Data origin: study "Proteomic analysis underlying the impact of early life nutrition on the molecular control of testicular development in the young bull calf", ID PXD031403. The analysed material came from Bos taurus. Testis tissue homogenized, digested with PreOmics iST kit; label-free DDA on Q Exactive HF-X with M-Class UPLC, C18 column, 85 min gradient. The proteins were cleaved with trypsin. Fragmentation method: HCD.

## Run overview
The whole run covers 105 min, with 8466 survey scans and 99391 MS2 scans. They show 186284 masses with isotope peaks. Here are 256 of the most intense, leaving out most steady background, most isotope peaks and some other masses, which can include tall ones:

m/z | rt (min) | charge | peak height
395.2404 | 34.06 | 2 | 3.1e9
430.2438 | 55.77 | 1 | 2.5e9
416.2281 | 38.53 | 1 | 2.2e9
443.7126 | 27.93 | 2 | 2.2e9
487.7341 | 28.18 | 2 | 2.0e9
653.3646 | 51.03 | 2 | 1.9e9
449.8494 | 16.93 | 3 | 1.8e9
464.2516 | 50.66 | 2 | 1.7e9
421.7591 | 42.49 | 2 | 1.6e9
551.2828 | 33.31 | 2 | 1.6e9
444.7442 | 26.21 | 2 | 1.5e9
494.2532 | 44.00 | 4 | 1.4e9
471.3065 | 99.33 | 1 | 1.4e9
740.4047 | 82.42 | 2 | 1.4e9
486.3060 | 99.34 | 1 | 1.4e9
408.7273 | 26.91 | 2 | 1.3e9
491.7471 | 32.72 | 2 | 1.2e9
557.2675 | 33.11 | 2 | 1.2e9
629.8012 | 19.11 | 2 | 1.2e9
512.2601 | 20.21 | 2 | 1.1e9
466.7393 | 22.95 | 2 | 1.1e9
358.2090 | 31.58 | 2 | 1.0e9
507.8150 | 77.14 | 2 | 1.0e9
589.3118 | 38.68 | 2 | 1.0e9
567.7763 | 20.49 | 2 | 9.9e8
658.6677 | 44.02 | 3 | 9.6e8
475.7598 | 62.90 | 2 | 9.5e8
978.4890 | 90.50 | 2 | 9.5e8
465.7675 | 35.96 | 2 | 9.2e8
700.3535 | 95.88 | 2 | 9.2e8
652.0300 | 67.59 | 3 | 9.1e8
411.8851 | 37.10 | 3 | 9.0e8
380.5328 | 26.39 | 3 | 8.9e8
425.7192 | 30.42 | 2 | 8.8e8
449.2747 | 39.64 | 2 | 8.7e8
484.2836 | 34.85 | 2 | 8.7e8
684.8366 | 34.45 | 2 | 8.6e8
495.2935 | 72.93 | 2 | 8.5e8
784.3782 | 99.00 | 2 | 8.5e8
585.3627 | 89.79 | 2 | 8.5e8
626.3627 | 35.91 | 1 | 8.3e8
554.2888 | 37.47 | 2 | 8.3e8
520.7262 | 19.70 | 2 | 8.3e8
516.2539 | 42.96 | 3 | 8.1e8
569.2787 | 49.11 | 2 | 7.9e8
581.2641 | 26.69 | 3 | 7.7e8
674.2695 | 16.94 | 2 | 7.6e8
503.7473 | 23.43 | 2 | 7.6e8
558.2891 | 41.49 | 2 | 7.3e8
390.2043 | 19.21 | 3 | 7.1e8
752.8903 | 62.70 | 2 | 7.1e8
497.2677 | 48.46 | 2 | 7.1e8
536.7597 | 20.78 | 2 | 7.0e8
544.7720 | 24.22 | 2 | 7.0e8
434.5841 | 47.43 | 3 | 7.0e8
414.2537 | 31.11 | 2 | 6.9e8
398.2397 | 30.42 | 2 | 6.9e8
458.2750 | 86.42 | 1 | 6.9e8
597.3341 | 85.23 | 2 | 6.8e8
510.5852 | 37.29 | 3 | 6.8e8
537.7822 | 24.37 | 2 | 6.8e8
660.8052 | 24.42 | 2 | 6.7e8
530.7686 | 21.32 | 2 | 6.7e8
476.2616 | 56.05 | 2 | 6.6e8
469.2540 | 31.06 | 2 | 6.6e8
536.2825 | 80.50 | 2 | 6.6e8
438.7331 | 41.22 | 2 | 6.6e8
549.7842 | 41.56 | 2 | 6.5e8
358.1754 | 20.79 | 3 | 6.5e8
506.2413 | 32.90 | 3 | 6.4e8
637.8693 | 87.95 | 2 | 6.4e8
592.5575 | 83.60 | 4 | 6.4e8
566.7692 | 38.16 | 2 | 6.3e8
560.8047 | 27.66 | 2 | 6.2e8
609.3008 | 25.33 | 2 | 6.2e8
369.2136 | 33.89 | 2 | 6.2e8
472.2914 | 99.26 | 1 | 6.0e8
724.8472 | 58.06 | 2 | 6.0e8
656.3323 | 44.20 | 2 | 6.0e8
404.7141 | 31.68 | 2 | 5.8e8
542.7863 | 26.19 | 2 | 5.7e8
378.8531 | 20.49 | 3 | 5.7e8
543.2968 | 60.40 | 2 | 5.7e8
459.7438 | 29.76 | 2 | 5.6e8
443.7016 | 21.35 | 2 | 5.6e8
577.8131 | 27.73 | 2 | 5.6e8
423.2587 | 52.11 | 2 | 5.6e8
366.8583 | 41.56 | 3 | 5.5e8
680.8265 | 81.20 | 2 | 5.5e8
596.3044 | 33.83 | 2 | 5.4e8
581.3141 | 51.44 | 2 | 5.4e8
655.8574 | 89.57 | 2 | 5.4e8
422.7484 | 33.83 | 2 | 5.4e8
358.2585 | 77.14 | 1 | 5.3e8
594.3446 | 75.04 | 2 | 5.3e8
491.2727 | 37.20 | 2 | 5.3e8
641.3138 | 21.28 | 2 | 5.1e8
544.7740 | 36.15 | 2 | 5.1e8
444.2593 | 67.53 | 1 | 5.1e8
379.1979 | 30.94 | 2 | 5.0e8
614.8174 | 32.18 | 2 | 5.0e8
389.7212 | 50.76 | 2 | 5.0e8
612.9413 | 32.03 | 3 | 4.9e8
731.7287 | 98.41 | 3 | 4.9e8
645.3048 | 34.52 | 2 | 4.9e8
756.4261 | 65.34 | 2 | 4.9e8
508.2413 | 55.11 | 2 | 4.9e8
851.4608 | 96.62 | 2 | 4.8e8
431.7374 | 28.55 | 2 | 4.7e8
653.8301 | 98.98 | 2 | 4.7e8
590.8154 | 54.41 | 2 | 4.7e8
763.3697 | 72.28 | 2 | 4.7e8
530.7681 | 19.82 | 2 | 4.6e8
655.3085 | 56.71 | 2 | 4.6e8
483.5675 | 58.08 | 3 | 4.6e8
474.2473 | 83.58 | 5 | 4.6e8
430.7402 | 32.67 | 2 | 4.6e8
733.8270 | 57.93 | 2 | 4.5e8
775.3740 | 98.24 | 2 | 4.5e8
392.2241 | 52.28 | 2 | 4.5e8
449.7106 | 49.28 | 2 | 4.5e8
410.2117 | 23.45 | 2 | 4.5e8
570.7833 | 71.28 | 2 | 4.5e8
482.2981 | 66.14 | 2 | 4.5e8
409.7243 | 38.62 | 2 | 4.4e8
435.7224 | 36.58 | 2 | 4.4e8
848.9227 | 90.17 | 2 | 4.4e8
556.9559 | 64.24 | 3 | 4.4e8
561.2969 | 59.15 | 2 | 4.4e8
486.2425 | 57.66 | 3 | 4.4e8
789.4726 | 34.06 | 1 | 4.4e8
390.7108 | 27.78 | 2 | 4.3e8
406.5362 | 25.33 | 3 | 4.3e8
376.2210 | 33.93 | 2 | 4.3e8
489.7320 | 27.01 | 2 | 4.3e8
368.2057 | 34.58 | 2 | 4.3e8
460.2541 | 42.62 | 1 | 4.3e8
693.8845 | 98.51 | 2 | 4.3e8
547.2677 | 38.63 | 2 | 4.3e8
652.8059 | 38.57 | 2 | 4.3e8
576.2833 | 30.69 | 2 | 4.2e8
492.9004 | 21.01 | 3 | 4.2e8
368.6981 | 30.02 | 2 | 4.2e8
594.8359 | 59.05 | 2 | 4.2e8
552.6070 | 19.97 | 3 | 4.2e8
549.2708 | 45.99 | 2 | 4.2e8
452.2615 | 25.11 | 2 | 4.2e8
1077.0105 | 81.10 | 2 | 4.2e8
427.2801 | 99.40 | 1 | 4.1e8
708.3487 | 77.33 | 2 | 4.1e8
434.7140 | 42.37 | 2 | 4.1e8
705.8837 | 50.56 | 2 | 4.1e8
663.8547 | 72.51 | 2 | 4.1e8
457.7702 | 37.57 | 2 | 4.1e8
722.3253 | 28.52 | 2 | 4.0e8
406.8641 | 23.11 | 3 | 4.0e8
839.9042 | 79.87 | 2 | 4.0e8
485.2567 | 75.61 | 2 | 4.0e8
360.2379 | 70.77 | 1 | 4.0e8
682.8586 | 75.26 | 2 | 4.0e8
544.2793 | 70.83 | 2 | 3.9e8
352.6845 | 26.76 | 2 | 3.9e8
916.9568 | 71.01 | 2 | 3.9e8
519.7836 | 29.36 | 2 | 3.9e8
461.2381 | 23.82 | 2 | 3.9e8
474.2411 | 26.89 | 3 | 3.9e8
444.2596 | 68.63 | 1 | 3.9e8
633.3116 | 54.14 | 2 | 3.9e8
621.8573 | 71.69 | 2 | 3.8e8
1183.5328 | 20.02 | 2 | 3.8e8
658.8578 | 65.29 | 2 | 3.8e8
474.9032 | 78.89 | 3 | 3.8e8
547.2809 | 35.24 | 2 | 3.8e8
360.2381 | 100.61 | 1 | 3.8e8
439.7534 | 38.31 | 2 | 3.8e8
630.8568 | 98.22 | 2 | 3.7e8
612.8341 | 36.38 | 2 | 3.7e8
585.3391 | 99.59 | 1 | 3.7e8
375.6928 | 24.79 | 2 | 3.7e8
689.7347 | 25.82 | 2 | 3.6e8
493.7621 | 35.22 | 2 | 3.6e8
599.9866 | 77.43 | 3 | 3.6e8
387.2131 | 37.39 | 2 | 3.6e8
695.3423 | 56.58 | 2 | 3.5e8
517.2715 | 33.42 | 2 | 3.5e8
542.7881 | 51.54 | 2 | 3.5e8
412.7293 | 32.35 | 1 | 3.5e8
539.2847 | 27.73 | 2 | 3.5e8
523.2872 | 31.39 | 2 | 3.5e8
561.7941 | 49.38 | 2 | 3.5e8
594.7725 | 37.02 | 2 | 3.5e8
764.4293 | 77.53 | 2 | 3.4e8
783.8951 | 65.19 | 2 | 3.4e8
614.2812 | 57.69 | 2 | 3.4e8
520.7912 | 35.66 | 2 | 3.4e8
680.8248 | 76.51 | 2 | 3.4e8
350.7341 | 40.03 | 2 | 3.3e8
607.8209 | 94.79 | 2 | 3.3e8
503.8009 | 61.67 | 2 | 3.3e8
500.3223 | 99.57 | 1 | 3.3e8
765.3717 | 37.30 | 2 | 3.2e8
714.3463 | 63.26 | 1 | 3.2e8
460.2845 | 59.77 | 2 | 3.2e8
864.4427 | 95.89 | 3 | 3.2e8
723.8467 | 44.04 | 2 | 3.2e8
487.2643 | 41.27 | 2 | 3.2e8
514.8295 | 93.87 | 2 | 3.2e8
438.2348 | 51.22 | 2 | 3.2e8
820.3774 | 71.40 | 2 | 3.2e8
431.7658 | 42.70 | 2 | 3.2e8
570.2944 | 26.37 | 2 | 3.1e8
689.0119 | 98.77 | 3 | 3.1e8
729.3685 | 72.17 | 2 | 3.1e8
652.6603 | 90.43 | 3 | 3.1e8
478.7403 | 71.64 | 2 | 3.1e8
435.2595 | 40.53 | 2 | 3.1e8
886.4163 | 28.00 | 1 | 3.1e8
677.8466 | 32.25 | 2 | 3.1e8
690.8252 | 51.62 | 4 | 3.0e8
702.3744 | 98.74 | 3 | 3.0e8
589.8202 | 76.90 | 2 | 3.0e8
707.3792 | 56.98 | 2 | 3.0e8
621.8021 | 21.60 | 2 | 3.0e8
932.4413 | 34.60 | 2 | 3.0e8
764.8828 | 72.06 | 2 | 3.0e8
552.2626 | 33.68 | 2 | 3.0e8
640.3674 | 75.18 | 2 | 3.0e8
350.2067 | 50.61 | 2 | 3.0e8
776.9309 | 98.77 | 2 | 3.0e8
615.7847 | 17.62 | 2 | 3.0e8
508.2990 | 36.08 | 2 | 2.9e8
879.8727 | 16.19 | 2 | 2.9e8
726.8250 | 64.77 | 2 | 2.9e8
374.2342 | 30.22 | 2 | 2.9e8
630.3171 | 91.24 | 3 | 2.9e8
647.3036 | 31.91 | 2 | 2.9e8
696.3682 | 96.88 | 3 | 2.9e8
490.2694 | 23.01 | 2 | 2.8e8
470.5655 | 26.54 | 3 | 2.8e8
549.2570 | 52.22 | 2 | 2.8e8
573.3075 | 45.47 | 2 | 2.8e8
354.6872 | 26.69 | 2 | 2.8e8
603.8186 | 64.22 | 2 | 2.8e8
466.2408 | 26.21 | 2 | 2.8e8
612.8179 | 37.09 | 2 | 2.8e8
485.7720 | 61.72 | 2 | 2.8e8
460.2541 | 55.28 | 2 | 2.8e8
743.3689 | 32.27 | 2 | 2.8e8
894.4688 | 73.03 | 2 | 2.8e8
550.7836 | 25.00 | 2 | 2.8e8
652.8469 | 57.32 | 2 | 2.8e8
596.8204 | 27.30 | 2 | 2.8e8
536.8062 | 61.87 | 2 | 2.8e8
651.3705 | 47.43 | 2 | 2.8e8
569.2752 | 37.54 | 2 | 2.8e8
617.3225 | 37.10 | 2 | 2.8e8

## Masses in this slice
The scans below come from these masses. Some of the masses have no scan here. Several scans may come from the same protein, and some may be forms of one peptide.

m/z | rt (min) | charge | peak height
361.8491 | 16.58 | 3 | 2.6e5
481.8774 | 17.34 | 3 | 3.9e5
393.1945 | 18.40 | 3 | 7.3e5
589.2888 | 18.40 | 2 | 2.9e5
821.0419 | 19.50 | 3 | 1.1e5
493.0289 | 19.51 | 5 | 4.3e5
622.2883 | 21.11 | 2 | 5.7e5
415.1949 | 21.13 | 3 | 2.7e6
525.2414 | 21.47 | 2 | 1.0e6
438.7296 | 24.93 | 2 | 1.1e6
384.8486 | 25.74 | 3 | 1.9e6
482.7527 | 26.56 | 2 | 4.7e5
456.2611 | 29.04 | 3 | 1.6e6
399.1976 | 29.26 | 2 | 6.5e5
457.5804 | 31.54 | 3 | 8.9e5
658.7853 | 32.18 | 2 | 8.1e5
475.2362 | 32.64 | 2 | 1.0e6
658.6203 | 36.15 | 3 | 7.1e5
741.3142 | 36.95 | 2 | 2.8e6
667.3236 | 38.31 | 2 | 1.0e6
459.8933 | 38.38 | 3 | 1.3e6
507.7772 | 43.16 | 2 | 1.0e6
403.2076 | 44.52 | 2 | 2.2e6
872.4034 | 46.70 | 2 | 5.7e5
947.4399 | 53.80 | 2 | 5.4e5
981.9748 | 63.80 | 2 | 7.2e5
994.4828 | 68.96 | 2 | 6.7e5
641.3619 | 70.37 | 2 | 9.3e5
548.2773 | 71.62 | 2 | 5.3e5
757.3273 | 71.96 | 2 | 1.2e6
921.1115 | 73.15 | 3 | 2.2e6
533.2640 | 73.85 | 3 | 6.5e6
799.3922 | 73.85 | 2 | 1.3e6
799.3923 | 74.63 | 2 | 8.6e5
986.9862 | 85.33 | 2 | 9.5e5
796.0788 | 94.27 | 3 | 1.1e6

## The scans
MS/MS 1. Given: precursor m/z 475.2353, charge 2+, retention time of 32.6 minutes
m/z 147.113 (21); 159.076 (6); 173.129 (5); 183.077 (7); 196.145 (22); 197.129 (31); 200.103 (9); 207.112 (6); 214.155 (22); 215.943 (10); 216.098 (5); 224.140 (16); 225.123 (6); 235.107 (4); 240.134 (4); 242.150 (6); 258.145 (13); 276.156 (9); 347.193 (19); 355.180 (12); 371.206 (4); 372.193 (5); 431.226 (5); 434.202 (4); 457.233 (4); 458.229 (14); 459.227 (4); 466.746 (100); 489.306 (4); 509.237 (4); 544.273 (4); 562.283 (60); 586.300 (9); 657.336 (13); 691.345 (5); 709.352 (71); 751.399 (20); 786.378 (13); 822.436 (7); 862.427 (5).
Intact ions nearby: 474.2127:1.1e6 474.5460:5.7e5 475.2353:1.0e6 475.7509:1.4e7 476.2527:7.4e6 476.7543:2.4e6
Fragment matches: 147.113 [y1], 159.076 [a2]
Proposed sequence: DAELNIM[Oxidation]K
ID confidence: 55%
Also possible: VMVEQSEK, 5%; anything else, 40%
The evidence is split between these peptides.
Source protein: Crystallin beta-gamma domain containing 3 (CRYBG3, G3MZ11), if the peptide is right

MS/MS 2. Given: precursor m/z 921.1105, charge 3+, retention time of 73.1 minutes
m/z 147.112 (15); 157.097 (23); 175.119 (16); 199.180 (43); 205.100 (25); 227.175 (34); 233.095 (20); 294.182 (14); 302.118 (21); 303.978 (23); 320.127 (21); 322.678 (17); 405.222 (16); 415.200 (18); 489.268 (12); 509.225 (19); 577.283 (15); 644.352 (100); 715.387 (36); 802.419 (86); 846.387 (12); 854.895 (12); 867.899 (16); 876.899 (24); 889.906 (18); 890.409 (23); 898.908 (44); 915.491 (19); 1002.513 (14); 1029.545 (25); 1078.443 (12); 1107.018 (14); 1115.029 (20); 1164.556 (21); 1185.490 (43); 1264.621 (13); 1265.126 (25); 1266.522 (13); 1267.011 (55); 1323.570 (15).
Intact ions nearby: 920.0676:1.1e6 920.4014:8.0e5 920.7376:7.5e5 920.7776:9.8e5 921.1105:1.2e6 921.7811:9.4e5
Fragment matches: no assignments
Proposed sequence: unknown

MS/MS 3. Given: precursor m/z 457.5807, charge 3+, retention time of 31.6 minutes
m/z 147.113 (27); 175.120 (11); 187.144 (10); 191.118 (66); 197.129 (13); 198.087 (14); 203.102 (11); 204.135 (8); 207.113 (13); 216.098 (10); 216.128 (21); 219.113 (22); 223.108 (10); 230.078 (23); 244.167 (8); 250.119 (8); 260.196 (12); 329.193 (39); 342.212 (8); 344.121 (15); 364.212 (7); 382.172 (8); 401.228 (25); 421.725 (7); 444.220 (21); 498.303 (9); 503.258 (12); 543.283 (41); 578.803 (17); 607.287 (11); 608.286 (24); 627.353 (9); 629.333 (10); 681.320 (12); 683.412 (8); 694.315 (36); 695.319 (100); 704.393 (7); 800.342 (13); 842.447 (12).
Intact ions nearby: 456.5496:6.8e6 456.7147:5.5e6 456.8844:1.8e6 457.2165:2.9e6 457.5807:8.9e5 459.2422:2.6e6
Fragment matches: 147.113 [y1], 187.144 [a2], 197.129 [b2-H2O], 204.135 [y2], 421.725 [y7-NH3++], 543.283 [y9++], 578.803 [y10++], 629.333 [y11++], 842.447 [y7-NH3]
Proposed sequence: LTAPEEQRLEGK
ID confidence: 90%
Source protein: Pescadillo homolog (PES1, E1BM72)

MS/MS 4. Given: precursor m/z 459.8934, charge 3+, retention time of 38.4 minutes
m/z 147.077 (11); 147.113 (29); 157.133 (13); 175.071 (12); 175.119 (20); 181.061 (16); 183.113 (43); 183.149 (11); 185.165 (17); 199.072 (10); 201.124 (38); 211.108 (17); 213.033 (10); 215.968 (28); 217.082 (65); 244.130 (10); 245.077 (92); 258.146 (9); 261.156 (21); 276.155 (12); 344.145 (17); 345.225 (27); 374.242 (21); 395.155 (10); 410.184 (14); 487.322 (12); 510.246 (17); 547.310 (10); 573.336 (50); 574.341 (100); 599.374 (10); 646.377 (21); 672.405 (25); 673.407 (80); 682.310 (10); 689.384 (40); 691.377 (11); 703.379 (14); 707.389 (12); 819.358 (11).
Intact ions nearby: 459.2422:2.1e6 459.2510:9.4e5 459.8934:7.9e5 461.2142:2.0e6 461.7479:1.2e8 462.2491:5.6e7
Fragment matches: 147.077 [a2], 147.113 [y1], 175.071 [b2], 244.130 [y2-H2O], 410.184 [y7++], 510.246 [y9++], 682.310 [y6], 819.358 [y7]
Proposed sequence: SSAISLHYAEGDK
ID confidence: 90%
Source protein: Elongation factor-like GTPase 1 (EFL1, A0AAA9TE99)
Apparently also in the isolation window: DEVIDAVR, charge 2, m/z 458.74; its peaks: 175.119 [y1], 245.077 [b2], 344.145 [b3], 345.225 [y3], 573.336 [y5], 672.405 [y6]

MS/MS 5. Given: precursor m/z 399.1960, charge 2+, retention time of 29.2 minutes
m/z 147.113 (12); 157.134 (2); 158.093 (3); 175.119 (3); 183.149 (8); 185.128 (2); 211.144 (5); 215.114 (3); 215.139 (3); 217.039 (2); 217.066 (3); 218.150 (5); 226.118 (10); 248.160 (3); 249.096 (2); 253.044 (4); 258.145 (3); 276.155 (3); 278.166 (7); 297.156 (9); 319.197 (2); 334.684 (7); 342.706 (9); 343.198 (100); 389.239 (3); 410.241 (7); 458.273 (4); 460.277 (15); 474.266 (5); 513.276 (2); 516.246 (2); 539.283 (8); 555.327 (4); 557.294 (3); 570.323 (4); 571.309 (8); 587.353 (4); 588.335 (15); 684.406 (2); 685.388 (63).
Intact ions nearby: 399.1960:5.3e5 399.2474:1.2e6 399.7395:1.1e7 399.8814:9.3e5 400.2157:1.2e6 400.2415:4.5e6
Fragment matches: 147.113 [y1], 218.150 [y2], 516.246 [b5-CH4SO]
Proposed sequence: M[Oxidation]FAVDAK
ID confidence: 90%
Source protein: Elongation factor-like GTPase 1 (EFL1, A0AAA9TE99)

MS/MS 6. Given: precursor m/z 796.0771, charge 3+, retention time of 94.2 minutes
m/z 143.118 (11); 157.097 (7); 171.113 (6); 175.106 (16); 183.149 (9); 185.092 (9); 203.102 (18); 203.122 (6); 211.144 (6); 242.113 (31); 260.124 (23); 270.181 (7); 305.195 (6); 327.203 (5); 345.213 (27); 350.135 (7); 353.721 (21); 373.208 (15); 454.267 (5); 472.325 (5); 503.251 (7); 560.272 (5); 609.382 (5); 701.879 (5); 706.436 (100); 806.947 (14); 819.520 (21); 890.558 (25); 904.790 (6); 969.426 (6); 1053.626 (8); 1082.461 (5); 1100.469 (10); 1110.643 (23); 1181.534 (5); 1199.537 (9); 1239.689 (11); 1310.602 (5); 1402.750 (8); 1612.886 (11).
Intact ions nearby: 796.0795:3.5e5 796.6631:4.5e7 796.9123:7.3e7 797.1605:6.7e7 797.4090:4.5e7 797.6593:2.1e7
Fragment matches: no assignments
Proposed sequence: unidentified
Part of the spectrum fits: TTGIVMDSGDGVTHTVPIYEGYALPHAILR, charge 4, m/z 796.66; its peaks: 203.102 [b2], 260.124 [b3], 373.208 [b4], 472.325 [y4], 609.382 [y5], 706.436 [y6], 819.520 [y7], 890.558 [y8], 1053.626 [y9], 1110.643 [y10], 1239.689 [y11], 1402.750 [y12], 1612.886 [y14]

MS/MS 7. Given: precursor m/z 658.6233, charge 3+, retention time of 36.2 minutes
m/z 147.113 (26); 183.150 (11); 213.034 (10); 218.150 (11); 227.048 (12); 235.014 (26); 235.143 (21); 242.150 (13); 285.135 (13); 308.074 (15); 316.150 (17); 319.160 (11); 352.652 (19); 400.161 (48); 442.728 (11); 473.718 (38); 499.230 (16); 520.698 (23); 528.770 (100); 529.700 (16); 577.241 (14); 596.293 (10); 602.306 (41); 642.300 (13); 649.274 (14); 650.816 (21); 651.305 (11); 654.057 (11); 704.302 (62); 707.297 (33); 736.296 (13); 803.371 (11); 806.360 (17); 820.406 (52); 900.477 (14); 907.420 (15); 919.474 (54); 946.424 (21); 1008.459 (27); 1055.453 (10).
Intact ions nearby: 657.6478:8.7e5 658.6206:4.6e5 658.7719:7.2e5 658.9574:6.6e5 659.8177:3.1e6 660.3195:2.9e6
Fragment matches: 147.113 [y1], 352.652 [y6++], 520.698 [b8-H2O++], 529.700 [b8++], 577.241 [b9-H2O++], 704.302 [y6], 803.371 [y7]
Proposed sequence: [Acetyl]-M[Oxidation]DYHHQTSLVPC[Carbamidomethyl]GQDK
ID confidence: 90%
Source protein: Ras association domain family member 2 (RASSF2, E1BCV3)
Apparently also in the isolation window: C[Carbamidomethyl]M[Oxidation]TTVSWDGDK, charge 2, m/z 658.27; its peaks: 308.074 [b2], 319.160 [y3], 707.297 [y6], 907.420 [y8], 1008.459 [y9]

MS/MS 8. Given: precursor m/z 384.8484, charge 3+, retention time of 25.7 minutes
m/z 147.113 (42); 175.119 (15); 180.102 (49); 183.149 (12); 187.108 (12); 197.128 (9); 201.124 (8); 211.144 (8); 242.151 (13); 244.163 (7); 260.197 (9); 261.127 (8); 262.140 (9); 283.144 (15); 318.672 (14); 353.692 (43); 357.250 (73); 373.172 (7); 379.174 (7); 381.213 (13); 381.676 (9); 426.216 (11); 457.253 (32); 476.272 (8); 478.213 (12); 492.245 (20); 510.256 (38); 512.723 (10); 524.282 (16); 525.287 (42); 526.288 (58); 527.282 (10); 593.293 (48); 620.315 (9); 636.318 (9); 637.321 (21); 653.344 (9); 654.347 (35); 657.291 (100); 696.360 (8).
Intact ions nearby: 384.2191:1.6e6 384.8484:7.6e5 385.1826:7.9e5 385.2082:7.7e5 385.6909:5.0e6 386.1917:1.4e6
Fragment matches: 147.113 [y1], 261.127 [b4-NH3++], 262.140 [y2], 373.172 [y3-H2O], 379.174 [p-NH3+++], 381.676 [b6++], 478.213 [y4], 512.723 [y8++]
Proposed sequence: KFDFHSEDK
ID confidence: 90%
Source protein: Complement component C7 (C7, Q29RQ1)

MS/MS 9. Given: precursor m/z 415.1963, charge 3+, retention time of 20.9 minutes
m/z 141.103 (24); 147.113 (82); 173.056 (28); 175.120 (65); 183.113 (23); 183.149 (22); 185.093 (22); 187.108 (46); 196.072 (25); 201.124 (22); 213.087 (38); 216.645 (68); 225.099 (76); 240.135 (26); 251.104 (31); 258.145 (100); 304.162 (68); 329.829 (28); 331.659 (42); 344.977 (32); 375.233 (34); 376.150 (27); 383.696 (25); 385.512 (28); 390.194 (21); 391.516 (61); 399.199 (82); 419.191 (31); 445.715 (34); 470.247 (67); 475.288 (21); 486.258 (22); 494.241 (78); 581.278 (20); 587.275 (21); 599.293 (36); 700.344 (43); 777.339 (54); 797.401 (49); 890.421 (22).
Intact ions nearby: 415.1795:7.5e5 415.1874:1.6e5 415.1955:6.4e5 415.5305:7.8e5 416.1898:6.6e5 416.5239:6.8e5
Fragment matches: 141.103 [a2], 175.120 [y1], 376.150 [internal PDY], 390.194 [y7-H2O++], 391.516 [y10+++], 399.199 [y7++], 470.247 [y4], 581.278 [y5-H2O], 599.293 [y5], 700.344 [y6], 797.401 [y7]
Proposed sequence: APDYPTEGTHR
ID confidence: 99%
Source protein: NIF3-like protein 1 (NIF3L1, Q05B89)

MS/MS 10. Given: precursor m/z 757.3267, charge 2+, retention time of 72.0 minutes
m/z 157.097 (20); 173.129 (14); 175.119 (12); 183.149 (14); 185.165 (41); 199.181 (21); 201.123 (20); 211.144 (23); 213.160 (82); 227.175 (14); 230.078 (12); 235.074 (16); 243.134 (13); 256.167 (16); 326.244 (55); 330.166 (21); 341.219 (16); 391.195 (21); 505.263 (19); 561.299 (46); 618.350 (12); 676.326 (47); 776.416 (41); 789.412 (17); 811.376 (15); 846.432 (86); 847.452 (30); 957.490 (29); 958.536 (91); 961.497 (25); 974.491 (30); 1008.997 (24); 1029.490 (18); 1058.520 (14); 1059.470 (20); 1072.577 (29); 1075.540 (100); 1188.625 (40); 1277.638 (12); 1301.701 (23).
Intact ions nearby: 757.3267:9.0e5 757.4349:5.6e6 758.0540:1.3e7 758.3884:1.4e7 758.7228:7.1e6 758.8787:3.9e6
Fragment matches: 175.119 [y1], 235.074 [b2], 811.376 [y6], 1029.490 [y8]
Proposed sequence: M[Oxidation]SSYAFFVQ[Deamidated]TC[Carbamidomethyl]R
ID confidence: 45%
Also possible: anything else, 55%
Source protein: High mobility group protein B1 (HMGB1, P10103) (or a close relative), if the peptide is right

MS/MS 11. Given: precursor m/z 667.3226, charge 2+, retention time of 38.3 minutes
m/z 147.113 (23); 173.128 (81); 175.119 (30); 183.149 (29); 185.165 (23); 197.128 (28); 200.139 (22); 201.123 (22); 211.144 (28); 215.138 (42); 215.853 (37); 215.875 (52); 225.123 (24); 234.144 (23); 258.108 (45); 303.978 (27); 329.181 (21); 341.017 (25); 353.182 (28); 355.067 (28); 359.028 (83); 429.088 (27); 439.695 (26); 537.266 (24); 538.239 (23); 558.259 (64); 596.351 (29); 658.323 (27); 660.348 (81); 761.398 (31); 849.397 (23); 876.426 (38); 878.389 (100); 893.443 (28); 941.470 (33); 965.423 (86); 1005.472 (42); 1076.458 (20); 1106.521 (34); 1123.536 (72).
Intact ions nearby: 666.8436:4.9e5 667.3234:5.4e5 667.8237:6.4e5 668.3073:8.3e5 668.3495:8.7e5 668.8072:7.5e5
Fragment matches: 173.128 [a2], 175.119 [y1], 201.123 [b2], 329.181 [b3], 558.259 [y9-H2O++], 596.351 [y5-CH4SO], 658.323 [p-H2O++], 660.348 [y5], 761.398 [y6], 876.426 [y7], 941.470 [y8-CH4SO], 1005.472 [y8]
Proposed sequence: SLQEDTPQLM[Oxidation]R
ID confidence: 99%
Source protein: Ras association domain family member 2 (RASSF2, E1BCV3)

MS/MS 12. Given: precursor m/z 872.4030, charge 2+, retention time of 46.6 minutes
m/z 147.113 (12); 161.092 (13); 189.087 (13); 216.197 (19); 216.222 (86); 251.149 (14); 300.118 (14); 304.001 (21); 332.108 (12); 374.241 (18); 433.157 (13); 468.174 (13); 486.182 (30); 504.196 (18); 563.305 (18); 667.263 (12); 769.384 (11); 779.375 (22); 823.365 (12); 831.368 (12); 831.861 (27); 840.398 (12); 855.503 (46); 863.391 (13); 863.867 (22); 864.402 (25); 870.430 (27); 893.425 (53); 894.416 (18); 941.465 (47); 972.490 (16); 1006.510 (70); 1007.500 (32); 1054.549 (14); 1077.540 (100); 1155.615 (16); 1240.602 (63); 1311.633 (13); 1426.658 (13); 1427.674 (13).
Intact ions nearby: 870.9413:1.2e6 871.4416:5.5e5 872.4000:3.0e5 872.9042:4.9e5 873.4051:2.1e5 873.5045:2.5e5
Fragment matches: 147.113 [y1], 161.092 [a2], 189.087 [b2], 300.118 [b3-H2O], 332.108 [internal SED], 433.157 [b4], 486.182 [b5-H2O], 504.196 [b5], 563.305 [y5], 667.263 [b6], 779.375 [y7], 863.391 [p-H2O++], 893.425 [y8], 1006.510 [y9], 1077.540 [y10], 1240.602 [y11], 1311.633 [y12], 1426.658 [y13], 1427.674 [y13 isotope]
Proposed sequence: TSEDAYALNSESSLEK
ID confidence: 99%
Source protein: Pescadillo homolog (PES1, E1BM72)

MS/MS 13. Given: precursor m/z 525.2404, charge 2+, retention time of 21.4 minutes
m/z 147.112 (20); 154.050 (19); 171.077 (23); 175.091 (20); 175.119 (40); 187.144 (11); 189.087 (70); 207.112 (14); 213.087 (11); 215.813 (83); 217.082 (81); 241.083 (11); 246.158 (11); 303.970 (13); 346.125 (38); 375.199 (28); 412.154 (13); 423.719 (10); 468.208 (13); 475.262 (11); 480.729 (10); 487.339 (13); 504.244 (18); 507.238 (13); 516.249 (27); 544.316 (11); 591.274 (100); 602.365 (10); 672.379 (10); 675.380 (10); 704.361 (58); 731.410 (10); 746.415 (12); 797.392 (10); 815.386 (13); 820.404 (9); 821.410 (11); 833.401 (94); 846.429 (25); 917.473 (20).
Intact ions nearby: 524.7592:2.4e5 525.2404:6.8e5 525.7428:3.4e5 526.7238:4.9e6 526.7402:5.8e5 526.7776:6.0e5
Fragment matches: 175.119 [y1], 189.087 [a2], 217.082 [b2], 346.125 [b3], 375.199 [y3], 504.244 [y4], 591.274 [y5], 704.361 [y6], 815.386 [y7-H2O], 833.401 [y7]
Proposed sequence: SEELSEAER
ID confidence: 99%
Source protein: Cytoglobin (CYGB, E1BMU2)

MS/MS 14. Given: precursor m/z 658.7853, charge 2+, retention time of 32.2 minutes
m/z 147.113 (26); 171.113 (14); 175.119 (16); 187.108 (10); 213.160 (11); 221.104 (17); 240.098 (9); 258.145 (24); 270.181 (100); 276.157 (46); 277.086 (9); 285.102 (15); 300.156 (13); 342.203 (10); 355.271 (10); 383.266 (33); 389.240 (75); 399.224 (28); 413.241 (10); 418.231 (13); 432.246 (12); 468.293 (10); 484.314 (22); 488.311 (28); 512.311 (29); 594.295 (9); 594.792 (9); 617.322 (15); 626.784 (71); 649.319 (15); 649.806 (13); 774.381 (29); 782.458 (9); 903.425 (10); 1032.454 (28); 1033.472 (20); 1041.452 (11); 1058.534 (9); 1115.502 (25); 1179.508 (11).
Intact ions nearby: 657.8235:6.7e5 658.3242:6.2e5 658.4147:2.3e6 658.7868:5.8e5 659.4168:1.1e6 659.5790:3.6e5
Fragment matches: 175.119 [y1], 221.104 [b2-CH4SO], 285.102 [b2], 626.784 [p-CH4SO++], 774.381 [y6], 903.425 [y7], 1115.502 [y9-CH4SO], 1179.508 [y9]
Proposed sequence: HM[Oxidation]EEPLEMER
ID confidence: 90%
Source protein: Cytoglobin (CYGB, E1BMU2)

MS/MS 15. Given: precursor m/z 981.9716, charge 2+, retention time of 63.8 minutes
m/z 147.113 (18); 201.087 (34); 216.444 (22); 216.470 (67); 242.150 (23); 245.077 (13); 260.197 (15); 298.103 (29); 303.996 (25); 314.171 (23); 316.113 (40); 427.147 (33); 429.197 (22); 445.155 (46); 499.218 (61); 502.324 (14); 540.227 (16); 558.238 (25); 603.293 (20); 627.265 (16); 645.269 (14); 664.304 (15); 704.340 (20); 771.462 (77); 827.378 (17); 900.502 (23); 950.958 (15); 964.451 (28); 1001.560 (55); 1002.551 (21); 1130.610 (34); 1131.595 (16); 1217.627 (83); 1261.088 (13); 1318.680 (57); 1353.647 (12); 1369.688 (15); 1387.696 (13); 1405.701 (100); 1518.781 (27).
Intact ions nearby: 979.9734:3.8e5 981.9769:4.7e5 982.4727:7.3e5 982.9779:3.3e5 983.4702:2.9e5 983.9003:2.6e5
Fragment matches: 147.113 [y1], 201.087 [internal AE], 245.077 [b2], 260.197 [y2], 298.103 [b3-H2O], 314.171 [internal AEL], 316.113 [b3], 427.147 [b4-H2O], 429.197 [internal DAEL], 445.155 [b4], 502.324 [y4], 540.227 [b5-H2O], 558.238 [b5], 627.265 [b6-H2O], 645.269 [b6], 771.462 [y7], 900.502 [y8], 1001.560 [y9], 1130.610 [y10], 1217.627 [y11], 1318.680 [y12], 1387.696 [y13-H2O], 1405.701 [y13], 1518.781 [y14]
Proposed sequence: EDAELSTSETEPTAEILK
ID confidence: 99%
Source protein: Crystallin beta-gamma domain containing 3 (CRYBG3, G3MZ11)

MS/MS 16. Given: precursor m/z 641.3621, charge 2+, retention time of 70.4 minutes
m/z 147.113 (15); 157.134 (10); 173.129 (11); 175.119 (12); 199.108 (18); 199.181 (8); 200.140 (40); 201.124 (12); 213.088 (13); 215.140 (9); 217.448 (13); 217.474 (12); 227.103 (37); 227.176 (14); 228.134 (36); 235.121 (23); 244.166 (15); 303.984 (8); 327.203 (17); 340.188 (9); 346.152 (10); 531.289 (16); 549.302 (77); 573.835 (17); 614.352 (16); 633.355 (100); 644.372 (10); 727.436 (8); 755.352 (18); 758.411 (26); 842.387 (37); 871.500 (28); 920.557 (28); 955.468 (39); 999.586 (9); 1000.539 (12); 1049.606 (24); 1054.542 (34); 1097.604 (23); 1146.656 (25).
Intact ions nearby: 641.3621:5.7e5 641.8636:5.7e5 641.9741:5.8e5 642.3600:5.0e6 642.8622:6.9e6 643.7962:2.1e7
Fragment matches: 157.134 [a2], 175.119 [y1], 340.188 [internal PEL], 531.289 [y4], 549.302 [y9++], 644.372 [y5], 758.411 [y6], 871.500 [y7], 1000.539 [y8], 1097.604 [y9]
Proposed sequence: IAPELNIELNR
ID confidence: 99%
Source protein: Crystallin beta-gamma domain containing 3 (CRYBG3, G3MZ11)

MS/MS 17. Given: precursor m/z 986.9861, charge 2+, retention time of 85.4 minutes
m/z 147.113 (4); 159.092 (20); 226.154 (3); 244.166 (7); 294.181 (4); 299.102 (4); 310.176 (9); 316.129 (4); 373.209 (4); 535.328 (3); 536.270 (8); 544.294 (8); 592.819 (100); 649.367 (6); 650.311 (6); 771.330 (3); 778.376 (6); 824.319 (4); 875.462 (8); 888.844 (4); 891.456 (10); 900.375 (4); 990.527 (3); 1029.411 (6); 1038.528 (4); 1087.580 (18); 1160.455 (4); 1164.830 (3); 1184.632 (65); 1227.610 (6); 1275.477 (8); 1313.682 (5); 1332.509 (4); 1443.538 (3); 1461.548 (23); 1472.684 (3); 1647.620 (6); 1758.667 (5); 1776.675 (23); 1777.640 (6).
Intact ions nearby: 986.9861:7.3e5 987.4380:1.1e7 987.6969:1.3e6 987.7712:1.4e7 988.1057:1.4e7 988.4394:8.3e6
Fragment matches: 147.113 [y1], 373.209 [y3], 1227.610 [y11], 1472.684 [y13]
Proposed sequence: AIDSIMNPGTLEEDIPEK selected as M+1
ID confidence: 45%
Also possible: anything else, 55%
Source protein: Crystallin beta-gamma domain containing 3 (CRYBG3, G3MZ11), if the peptide is right

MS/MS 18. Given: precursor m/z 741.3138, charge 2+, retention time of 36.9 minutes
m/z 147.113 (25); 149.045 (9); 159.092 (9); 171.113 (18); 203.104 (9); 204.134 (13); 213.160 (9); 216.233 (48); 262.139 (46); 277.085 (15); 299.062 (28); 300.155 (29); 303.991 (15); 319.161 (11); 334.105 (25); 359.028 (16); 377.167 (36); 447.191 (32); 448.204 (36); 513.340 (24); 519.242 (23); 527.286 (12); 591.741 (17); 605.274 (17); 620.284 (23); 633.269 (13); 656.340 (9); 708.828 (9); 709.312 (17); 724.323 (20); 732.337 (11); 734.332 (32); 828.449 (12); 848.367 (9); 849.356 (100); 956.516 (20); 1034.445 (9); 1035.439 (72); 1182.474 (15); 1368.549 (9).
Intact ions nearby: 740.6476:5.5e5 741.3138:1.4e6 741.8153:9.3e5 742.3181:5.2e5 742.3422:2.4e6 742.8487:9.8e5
Fragment matches: 147.113 [y1], 159.092 [W immonium], 171.113 [b2], 262.139 [y2], 277.085 [internal EM[Oxidation]], 300.155 [b3], 334.105 [internal GEM[Oxidation]], 377.167 [y3], 447.191 [b4], 448.204 [y4], 519.242 [y5], 591.741 [y10++], 605.274 [a5], 620.284 [y6], 633.269 [b5], 709.312 [p-CH4SO++], 734.332 [y7], 849.356 [y8], 1035.439 [y9], 1182.474 [y10], 1368.549 [y12]
Proposed sequence: LGEM[Oxidation]WN[Deamidated]NTAADDK
ID confidence: 95%
Source protein: High mobility group protein B1 (HMGB1, P10103)

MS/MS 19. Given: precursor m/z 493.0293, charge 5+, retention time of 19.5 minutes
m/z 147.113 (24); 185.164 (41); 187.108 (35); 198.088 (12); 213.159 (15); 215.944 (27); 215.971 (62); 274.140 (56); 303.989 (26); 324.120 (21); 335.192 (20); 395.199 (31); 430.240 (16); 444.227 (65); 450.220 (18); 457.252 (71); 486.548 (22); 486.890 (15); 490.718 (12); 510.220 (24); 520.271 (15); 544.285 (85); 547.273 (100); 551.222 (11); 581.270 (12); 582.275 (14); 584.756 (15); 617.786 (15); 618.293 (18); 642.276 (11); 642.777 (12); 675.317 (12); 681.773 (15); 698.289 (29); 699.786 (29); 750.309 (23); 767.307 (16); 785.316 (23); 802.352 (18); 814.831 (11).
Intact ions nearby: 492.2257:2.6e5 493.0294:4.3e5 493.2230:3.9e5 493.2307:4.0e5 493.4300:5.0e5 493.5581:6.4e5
Fragment matches: 147.113 [y1], 185.164 [a2], 213.159 [b2], 490.718 [y8++], 581.270 [b11-NH3++], 584.756 [y10++], 642.276 [y11++], 642.777 [y11++ isotope], 698.289 [y6-NH3], 699.786 [y12++], 750.309 [y13++], 814.831 [y14++]
Proposed sequence: VLQGHAVQETDDTSHQEAAC[Carbamidomethyl]HK
ID confidence: 90%
Source protein: Alpha-1-antiproteinase (SERPINA1, P34955)

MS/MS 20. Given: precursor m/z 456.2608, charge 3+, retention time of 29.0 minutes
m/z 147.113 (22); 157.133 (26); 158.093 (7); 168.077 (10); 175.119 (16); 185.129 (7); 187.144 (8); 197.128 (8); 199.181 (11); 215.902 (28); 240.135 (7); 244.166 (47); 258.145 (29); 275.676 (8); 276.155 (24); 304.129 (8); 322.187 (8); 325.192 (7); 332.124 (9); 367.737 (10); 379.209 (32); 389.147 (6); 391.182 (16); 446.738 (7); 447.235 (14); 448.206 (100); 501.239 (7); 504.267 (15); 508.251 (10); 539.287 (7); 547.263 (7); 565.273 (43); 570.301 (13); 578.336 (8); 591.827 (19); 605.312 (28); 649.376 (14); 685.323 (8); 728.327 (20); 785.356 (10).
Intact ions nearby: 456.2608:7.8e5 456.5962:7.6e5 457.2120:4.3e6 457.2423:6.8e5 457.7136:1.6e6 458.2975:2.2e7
Fragment matches: 147.113 [y1], 157.133 [a2], 185.129 [b2], 258.145 [y2-H2O], 276.155 [y2], 322.187 [b3], 325.192 [b6++], 391.182 [y3], 504.267 [y4], 578.336 [b5], 591.827 [y10++], 605.312 [y5], 649.376 [b6]
Proposed sequence: ALHK[Carbamidomethyl]AALTIDEK
ID confidence: 65%
Also possible: ALH[Carbamidomethyl]KAALTIDEK, 10%; anything else, 25%
The site of the modification is ambiguous.
Source protein: Alpha-1-antiproteinase (SERPINA1, P34955), if the peptide is right

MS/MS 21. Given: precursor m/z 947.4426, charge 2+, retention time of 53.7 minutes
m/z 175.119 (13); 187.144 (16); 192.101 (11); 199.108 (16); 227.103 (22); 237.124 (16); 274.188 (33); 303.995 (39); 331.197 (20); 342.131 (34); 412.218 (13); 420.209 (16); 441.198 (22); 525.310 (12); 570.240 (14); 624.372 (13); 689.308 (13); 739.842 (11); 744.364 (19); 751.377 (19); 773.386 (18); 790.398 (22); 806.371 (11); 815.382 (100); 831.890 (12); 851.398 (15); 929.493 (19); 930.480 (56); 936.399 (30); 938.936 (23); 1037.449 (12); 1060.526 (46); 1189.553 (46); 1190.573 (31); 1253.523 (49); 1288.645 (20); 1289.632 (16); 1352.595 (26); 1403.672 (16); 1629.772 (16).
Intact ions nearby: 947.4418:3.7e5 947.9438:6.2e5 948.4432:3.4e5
Fragment matches: 237.124 [a2], 342.131 [internal PED], 420.209 [y4], 441.198 [internal PEDV], 570.240 [internal PEDVE], 790.398 [y7], 806.371 [y15-H2O++], 815.382 [y15++], 938.936 [p-NH3++], 1060.526 [y10], 1189.553 [y11], 1288.645 [y12], 1403.672 [y13], 1629.772 [y15]
Proposed sequence: YTPEDVEGNVQLETGDK
ID confidence: 90%
Source protein: Cold shock domain-containing protein E1 (CSDE1, A0A3Q1ML77)

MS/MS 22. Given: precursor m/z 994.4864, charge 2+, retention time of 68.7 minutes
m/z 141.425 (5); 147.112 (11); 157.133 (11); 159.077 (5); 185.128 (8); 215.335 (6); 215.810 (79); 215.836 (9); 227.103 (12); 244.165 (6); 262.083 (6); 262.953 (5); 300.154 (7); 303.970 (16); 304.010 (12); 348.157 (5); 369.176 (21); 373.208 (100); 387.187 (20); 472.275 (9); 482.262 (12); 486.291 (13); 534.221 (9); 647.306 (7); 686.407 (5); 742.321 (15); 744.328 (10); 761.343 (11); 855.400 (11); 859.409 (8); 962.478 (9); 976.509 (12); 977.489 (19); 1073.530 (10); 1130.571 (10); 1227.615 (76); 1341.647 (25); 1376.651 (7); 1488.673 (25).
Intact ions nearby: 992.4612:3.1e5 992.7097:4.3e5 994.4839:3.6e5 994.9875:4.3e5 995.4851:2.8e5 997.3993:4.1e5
Fragment matches: 147.112 [y1], 157.133 [a2], 159.077 [internal GT], 185.128 [b2], 227.103 [internal PE], 262.083 [internal M[Oxidation]N], 300.154 [b3], 348.157 [internal SIM[Oxidation]], 369.176 [b4-H2O], 373.208 [y3], 387.187 [b4], 482.262 [b5-H2O], 486.291 [y4], 647.306 [b6], 744.328 [b7-NH3], 761.343 [b7], 859.409 [y7], 962.478 [p-CH4SO++], 1073.530 [y9], 1130.571 [y10], 1227.615 [y11], 1341.647 [y12], 1488.673 [y13]
Proposed sequence: AIDSIM[Oxidation]NPGTLEEDIPEK
ID confidence: 90%
Source protein: Crystallin beta-gamma domain containing 3 (CRYBG3, G3MZ11)

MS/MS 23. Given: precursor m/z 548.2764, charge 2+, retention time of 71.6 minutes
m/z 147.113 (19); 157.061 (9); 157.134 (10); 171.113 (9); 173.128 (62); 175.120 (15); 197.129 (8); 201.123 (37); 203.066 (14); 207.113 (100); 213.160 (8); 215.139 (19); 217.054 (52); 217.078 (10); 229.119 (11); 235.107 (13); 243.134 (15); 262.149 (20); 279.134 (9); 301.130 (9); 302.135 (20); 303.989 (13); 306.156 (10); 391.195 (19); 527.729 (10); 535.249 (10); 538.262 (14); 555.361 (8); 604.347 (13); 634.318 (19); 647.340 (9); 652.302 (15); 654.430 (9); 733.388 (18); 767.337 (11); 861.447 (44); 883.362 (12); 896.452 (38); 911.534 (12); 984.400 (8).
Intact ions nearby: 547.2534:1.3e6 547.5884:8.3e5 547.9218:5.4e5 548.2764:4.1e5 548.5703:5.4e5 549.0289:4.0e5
Fragment matches: 147.113 [y1], 207.113 [a2], 235.107 [b2], 535.249 [y4], 634.318 [y5], 861.447 [y8]
Proposed sequence: SFGGIVSWDK
ID confidence: 90%
Source protein: Pescadillo homolog (PES1, E1BM72)

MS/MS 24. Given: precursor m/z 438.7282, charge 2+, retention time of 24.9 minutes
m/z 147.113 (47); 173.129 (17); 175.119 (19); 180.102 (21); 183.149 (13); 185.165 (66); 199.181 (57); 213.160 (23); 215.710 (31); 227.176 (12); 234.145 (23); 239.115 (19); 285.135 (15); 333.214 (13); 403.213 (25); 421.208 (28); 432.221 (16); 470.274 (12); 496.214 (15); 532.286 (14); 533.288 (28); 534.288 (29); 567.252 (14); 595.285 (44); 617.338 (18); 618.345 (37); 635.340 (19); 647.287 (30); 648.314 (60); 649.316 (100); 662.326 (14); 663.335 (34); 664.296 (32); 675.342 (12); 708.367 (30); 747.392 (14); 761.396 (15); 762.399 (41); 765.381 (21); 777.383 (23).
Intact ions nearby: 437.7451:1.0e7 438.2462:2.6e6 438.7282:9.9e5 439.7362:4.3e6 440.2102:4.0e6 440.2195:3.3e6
Fragment matches: 147.113 [y1], 185.165 [a2], 213.160 [b2], 664.296 [y5], 777.383 [y6]
Proposed sequence: VLQEEMK
ID confidence: 85%
Also possible: anything else, 15%
Source protein: Elongation factor-like GTPase 1 (EFL1, A0AAA9TE99)
Apparently also in the isolation window: HTEQAEFHVSK, charge 3, m/z 438.21; its peaks: 234.145 [y2], 239.115 [b2], 333.214 [y3], 470.274 [y4], 496.214 [b4], 567.252 [b5], 617.338 [y5]

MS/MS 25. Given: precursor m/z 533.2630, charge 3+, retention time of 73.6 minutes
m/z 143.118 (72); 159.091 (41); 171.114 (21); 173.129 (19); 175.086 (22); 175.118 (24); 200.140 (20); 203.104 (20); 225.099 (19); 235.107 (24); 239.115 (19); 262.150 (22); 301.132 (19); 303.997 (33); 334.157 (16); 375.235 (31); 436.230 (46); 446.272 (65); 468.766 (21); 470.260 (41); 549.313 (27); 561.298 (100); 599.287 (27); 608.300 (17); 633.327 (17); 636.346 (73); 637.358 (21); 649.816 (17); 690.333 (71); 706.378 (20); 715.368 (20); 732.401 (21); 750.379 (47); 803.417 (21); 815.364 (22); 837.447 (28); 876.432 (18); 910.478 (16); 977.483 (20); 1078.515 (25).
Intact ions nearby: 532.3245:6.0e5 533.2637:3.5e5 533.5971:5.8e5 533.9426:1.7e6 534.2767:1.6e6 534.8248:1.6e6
Fragment matches: 175.118 [y1], 200.140 [a2], 436.230 [y3], 549.313 [y4], 636.346 [y5], 815.364 [b7]
Proposed sequence: NLYHSEAFSINFR
ID confidence: 90%
Source protein: Alpha-1-antiproteinase (SERPINA1, P34955)
Apparently also in the isolation window: GLLTHTTWEDALSR, charge 3, m/z 533.94; its peaks: 171.114 [b2], 262.150 [y2], 375.235 [y3], 446.272 [y4], 561.298 [y5], 910.478 [b8], 1078.515 [y9]

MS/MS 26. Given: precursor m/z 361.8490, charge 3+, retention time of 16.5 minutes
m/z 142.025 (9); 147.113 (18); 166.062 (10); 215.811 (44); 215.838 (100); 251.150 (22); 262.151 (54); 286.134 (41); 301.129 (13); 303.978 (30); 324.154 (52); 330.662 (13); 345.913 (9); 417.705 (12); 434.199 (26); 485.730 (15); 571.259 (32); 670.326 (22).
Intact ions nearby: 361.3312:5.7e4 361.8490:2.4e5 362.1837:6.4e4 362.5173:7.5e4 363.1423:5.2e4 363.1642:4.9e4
Fragment matches: 251.150 [b2], 262.151 [y2], 286.134 [y5++], 301.129 [internal HY], 324.154 [y8+++], 434.199 [y4], 485.730 [y8++], 571.259 [y5], 670.326 [y6]
Proposed sequence: LHYVHGDSR
ID confidence: 99%
Source protein: Leucine-rich repeat-containing protein 14 (LRRC14, A5PJJ5)

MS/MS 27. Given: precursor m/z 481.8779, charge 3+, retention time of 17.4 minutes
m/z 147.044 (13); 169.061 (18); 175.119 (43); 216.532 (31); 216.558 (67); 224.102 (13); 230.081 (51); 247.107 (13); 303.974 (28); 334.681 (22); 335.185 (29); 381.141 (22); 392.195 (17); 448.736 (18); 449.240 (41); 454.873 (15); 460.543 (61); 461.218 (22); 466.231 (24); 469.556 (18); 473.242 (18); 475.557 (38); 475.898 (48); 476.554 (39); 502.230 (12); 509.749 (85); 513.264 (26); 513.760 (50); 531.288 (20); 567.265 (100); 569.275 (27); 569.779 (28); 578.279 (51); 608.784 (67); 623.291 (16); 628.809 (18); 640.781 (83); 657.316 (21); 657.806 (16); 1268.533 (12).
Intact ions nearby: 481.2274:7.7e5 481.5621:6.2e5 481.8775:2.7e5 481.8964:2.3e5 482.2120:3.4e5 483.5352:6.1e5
Fragment matches: 175.119 [y1], 247.107 [b2-CH4SO], 460.543 [p-CH4SO+++], 466.231 [y7++], 509.749 [y8++], 531.288 [y4], 567.265 [y9++], 608.784 [y10-CH4SO++], 640.781 [y10++]
Proposed sequence: YM[Oxidation]DSREDEQVR
ID confidence: 99%
Source protein: Elongation factor-like GTPase 1 (EFL1, A0AAA9TE99)

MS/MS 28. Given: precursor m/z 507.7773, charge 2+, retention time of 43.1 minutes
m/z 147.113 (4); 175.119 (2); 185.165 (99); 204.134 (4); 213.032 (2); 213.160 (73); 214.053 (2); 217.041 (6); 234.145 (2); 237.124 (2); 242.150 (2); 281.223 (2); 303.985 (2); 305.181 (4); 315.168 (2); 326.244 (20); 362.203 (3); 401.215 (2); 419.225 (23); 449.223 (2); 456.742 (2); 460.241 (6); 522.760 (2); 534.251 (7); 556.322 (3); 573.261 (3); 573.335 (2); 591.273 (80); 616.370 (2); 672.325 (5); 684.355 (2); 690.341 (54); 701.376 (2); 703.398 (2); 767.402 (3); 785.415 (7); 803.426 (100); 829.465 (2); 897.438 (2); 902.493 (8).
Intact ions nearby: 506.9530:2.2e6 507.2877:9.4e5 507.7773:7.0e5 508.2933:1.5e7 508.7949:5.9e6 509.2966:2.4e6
Fragment matches: 147.113 [y1], 234.145 [y2], 460.241 [y4], 684.355 [y6-NH3]
Proposed sequence: EALQLPESK
ID confidence: 90%
Source protein: Crystallin beta-gamma domain containing 3 (CRYBG3, G3MZ11)

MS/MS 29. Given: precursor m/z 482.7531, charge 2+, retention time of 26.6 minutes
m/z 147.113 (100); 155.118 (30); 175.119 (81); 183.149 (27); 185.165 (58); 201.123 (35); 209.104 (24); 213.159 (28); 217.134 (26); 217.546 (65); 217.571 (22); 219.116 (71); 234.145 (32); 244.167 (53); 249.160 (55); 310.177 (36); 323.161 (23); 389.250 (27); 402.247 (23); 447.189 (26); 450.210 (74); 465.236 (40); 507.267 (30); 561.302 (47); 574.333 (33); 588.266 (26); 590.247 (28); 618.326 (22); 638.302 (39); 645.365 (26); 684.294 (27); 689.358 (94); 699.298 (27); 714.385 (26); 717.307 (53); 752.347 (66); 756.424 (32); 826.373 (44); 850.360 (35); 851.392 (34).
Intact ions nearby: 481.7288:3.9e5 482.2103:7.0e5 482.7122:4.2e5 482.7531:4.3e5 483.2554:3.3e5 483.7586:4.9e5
Fragment matches: 147.113 [y1], 185.165 [a2], 213.159 [b2], 244.167 [y2], 752.347 [y6]
Proposed sequence: IVESEYPK
ID confidence: 90%
Source protein: Matrix metalloproteinase-14 (MMP14, Q9GLE4)

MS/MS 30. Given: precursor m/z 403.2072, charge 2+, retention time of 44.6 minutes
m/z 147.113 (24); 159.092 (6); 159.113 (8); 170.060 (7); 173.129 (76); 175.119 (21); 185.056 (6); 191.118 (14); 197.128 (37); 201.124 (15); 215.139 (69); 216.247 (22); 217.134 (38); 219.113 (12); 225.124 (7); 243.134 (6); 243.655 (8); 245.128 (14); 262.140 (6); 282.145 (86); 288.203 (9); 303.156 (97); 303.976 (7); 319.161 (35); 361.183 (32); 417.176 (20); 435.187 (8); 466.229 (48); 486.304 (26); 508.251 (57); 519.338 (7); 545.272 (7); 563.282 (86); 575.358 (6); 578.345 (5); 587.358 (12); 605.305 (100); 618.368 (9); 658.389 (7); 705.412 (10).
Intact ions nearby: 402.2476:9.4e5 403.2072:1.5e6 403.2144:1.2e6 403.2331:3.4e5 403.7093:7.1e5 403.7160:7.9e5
Fragment matches: 147.113 [y1], 215.139 [a2], 225.124 [b2-H2O], 243.134 [b2], 262.140 [y2], 282.145 [y5++], 319.161 [y3], 417.176 [internal PFGD], 466.229 [y4], 545.272 [y5-H2O], 563.282 [y5]
Proposed sequence: ELPFGDK
ID confidence: 90%
Source protein: Cold shock domain-containing protein E1 (CSDE1, A0A3Q1ML77)

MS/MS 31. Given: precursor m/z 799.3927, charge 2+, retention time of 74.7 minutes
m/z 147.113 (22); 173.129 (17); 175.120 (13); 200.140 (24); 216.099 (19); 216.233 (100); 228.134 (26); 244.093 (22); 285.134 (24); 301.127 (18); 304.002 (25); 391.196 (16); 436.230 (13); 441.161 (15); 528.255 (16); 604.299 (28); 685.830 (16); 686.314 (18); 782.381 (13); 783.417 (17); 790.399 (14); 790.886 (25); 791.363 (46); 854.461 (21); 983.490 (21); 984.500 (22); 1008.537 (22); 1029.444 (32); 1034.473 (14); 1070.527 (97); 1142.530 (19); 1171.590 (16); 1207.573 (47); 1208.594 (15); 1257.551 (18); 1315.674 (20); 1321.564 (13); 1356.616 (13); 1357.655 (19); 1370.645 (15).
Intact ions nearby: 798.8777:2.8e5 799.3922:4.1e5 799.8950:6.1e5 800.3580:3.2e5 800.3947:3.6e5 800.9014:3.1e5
Fragment matches: 175.120 [y1], 200.140 [a2], 228.134 [b2], 301.127 [internal YH], 391.196 [b3], 436.230 [y3], 528.255 [b4], 604.299 [y10++], 685.830 [y11++], 783.417 [y6], 790.399 [p-H2O++], 790.886 [p-NH3++], 854.461 [y7], 983.490 [y8], 984.500 [y8 isotope], 1070.527 [y9], 1207.573 [y10], 1370.645 [y11]
Proposed sequence: NLYHSEAFSINFR
ID confidence: 99%
Source protein: Alpha-1-antiproteinase (SERPINA1, P34955)

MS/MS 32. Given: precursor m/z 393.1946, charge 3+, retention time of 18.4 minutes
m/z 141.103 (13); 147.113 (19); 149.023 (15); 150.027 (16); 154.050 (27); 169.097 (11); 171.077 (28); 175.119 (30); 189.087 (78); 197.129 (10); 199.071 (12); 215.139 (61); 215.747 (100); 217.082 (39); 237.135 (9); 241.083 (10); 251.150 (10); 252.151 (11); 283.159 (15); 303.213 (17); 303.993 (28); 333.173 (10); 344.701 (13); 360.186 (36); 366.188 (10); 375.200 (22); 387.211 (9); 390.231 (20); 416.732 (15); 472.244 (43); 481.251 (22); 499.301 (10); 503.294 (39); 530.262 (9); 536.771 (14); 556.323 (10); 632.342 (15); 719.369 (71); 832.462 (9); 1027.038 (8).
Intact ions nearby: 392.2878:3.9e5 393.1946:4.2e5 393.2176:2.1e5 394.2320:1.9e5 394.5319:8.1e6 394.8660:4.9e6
Compared with scan 13, the neutral mass is about 128.10 Da heavier. Recurring here: that scan's b2. Shifted by that mass: that scan's y1 to 303.213 (y2 here), y3 to 503.294 (y4 here), y4 to 632.342 (y5 here), y5 to 719.369 (y6 here), y6 to 832.462 (y7 here).
Fragment matches: 147.113 [y1], 189.087 [a2], 199.071 [b2-H2O], 217.082 [b2], 252.151 [y4++], 303.213 [y2], 360.186 [y6++], 416.732 [y7++], 472.244 [y8-H2O++], 481.251 [y8++], 503.294 [y4], 536.771 [y9-H2O++], 632.342 [y5], 719.369 [y6], 832.462 [y7]
Proposed sequence: SEELSEAERK
ID confidence: 99%
Source protein: Cytoglobin (CYGB, E1BMU2)

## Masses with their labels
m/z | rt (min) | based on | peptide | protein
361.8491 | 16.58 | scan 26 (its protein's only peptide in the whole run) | LHYVHGDSR | LRRC14 (rests on one peptide)
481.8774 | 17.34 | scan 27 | YM[Oxidation]DSREDEQVR | EFL1
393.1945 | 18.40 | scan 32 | SEELSEAERK | CYGB
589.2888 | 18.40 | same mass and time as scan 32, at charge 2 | SEELSEAERK | CYGB
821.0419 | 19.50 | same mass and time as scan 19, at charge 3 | VLQGHAVQETDDTSHQEAAC[Carbamidomethyl]HK | SERPINA1
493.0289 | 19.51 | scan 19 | VLQGHAVQETDDTSHQEAAC[Carbamidomethyl]HK | SERPINA1
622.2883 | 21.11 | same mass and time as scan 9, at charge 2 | APDYPTEGTHR | NIF3L1
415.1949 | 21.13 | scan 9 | APDYPTEGTHR | NIF3L1
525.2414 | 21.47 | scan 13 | SEELSEAER | CYGB
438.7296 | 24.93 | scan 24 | VLQEEMK | EFL1
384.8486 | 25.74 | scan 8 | KFDFHSEDK | C7
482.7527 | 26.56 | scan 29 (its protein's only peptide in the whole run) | IVESEYPK | MMP14 (rests on one peptide)
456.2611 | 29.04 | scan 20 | ALHK[Carbamidomethyl]AALTIDEK (uncertain) | SERPINA1, if the peptide is right
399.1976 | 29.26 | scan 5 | M[Oxidation]FAVDAK | EFL1
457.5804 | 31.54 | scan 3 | LTAPEEQRLEGK | PES1
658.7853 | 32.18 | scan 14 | HM[Oxidation]EEPLEMER | CYGB
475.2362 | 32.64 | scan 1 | DAELNIM[Oxidation]K (uncertain) | CRYBG3, if the peptide is right
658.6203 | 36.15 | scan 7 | [Acetyl]-M[Oxidation]DYHHQTSLVPC[Carbamidomethyl]GQDK | RASSF2
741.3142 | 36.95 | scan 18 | LGEM[Oxidation]WN[Deamidated]NTAADDK | HMGB1
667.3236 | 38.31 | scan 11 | SLQEDTPQLM[Oxidation]R | RASSF2
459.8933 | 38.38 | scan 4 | SSAISLHYAEGDK | EFL1
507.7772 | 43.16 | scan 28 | EALQLPESK | CRYBG3
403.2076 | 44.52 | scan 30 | ELPFGDK | CSDE1
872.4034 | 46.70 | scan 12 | TSEDAYALNSESSLEK | PES1
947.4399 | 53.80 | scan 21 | YTPEDVEGNVQLETGDK | CSDE1
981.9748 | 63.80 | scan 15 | EDAELSTSETEPTAEILK | CRYBG3
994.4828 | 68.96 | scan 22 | AIDSIM[Oxidation]NPGTLEEDIPEK | CRYBG3
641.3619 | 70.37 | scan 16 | IAPELNIELNR | CRYBG3
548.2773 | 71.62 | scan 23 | SFGGIVSWDK | PES1
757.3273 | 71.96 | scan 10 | M[Oxidation]SSYAFFVQ[Deamidated]TC[Carbamidomethyl]R (only a guess) | HMGB1 (or a close relative), if the peptide is right
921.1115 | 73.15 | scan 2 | unknown | -
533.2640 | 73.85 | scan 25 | NLYHSEAFSINFR | SERPINA1
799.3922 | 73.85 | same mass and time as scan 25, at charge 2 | NLYHSEAFSINFR | SERPINA1
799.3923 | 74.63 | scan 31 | NLYHSEAFSINFR | SERPINA1
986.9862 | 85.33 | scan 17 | AIDSIMNPGTLEEDIPEK selected as M+1 (only a guess) | CRYBG3, if the peptide is right
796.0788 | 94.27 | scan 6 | unknown | -

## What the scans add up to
- Scans 3, 12 and 23: 3 peptides of Pescadillo homolog (PES1, E1BM72). These scans cover residues 260-275, 349-358 and 526-537 of its 618 residues.
- Scans 4, 5, 24 and 27: 4 peptides of Elongation factor-like GTPase 1 (EFL1, A0AAA9TE99). These scans cover residues 56-66, 72-84, 417-423 and 1019-1025 of its 1129 residues.
- Scans 7 and 11: 2 peptides of Ras association domain family member 2 (RASSF2, E1BCV3). These scans cover residues 1-16 and 132-142 of its 326 residues.
- Scans 13, 14 and 32: 3 peptides of Cytoglobin (CYGB, E1BMU2). These scans cover residues 16-25 and 65-74 of its 190 residues.
- Scans 15, 16, 22 and 28: 4 peptides of Crystallin beta-gamma domain containing 3 (CRYBG3, G3MZ11). These scans cover residues 455-463, 596-606, 1207-1224 and 1552-1569 of its 2903 residues. Scans 1 and 17 may belong here too.
- Scans 19, 25 and 31: 2 peptides of Alpha-1-antiproteinase (SERPINA1, P34955). These scans cover residues 26-47 and 158-170 of its 416 residues. Scan 20 may belong here too.
- Scans 21 and 30: 2 peptides of Cold shock domain-containing protein E1 (CSDE1, A0A3Q1ML77). These scans cover residues 187-203 and 342-348 of its 844 residues.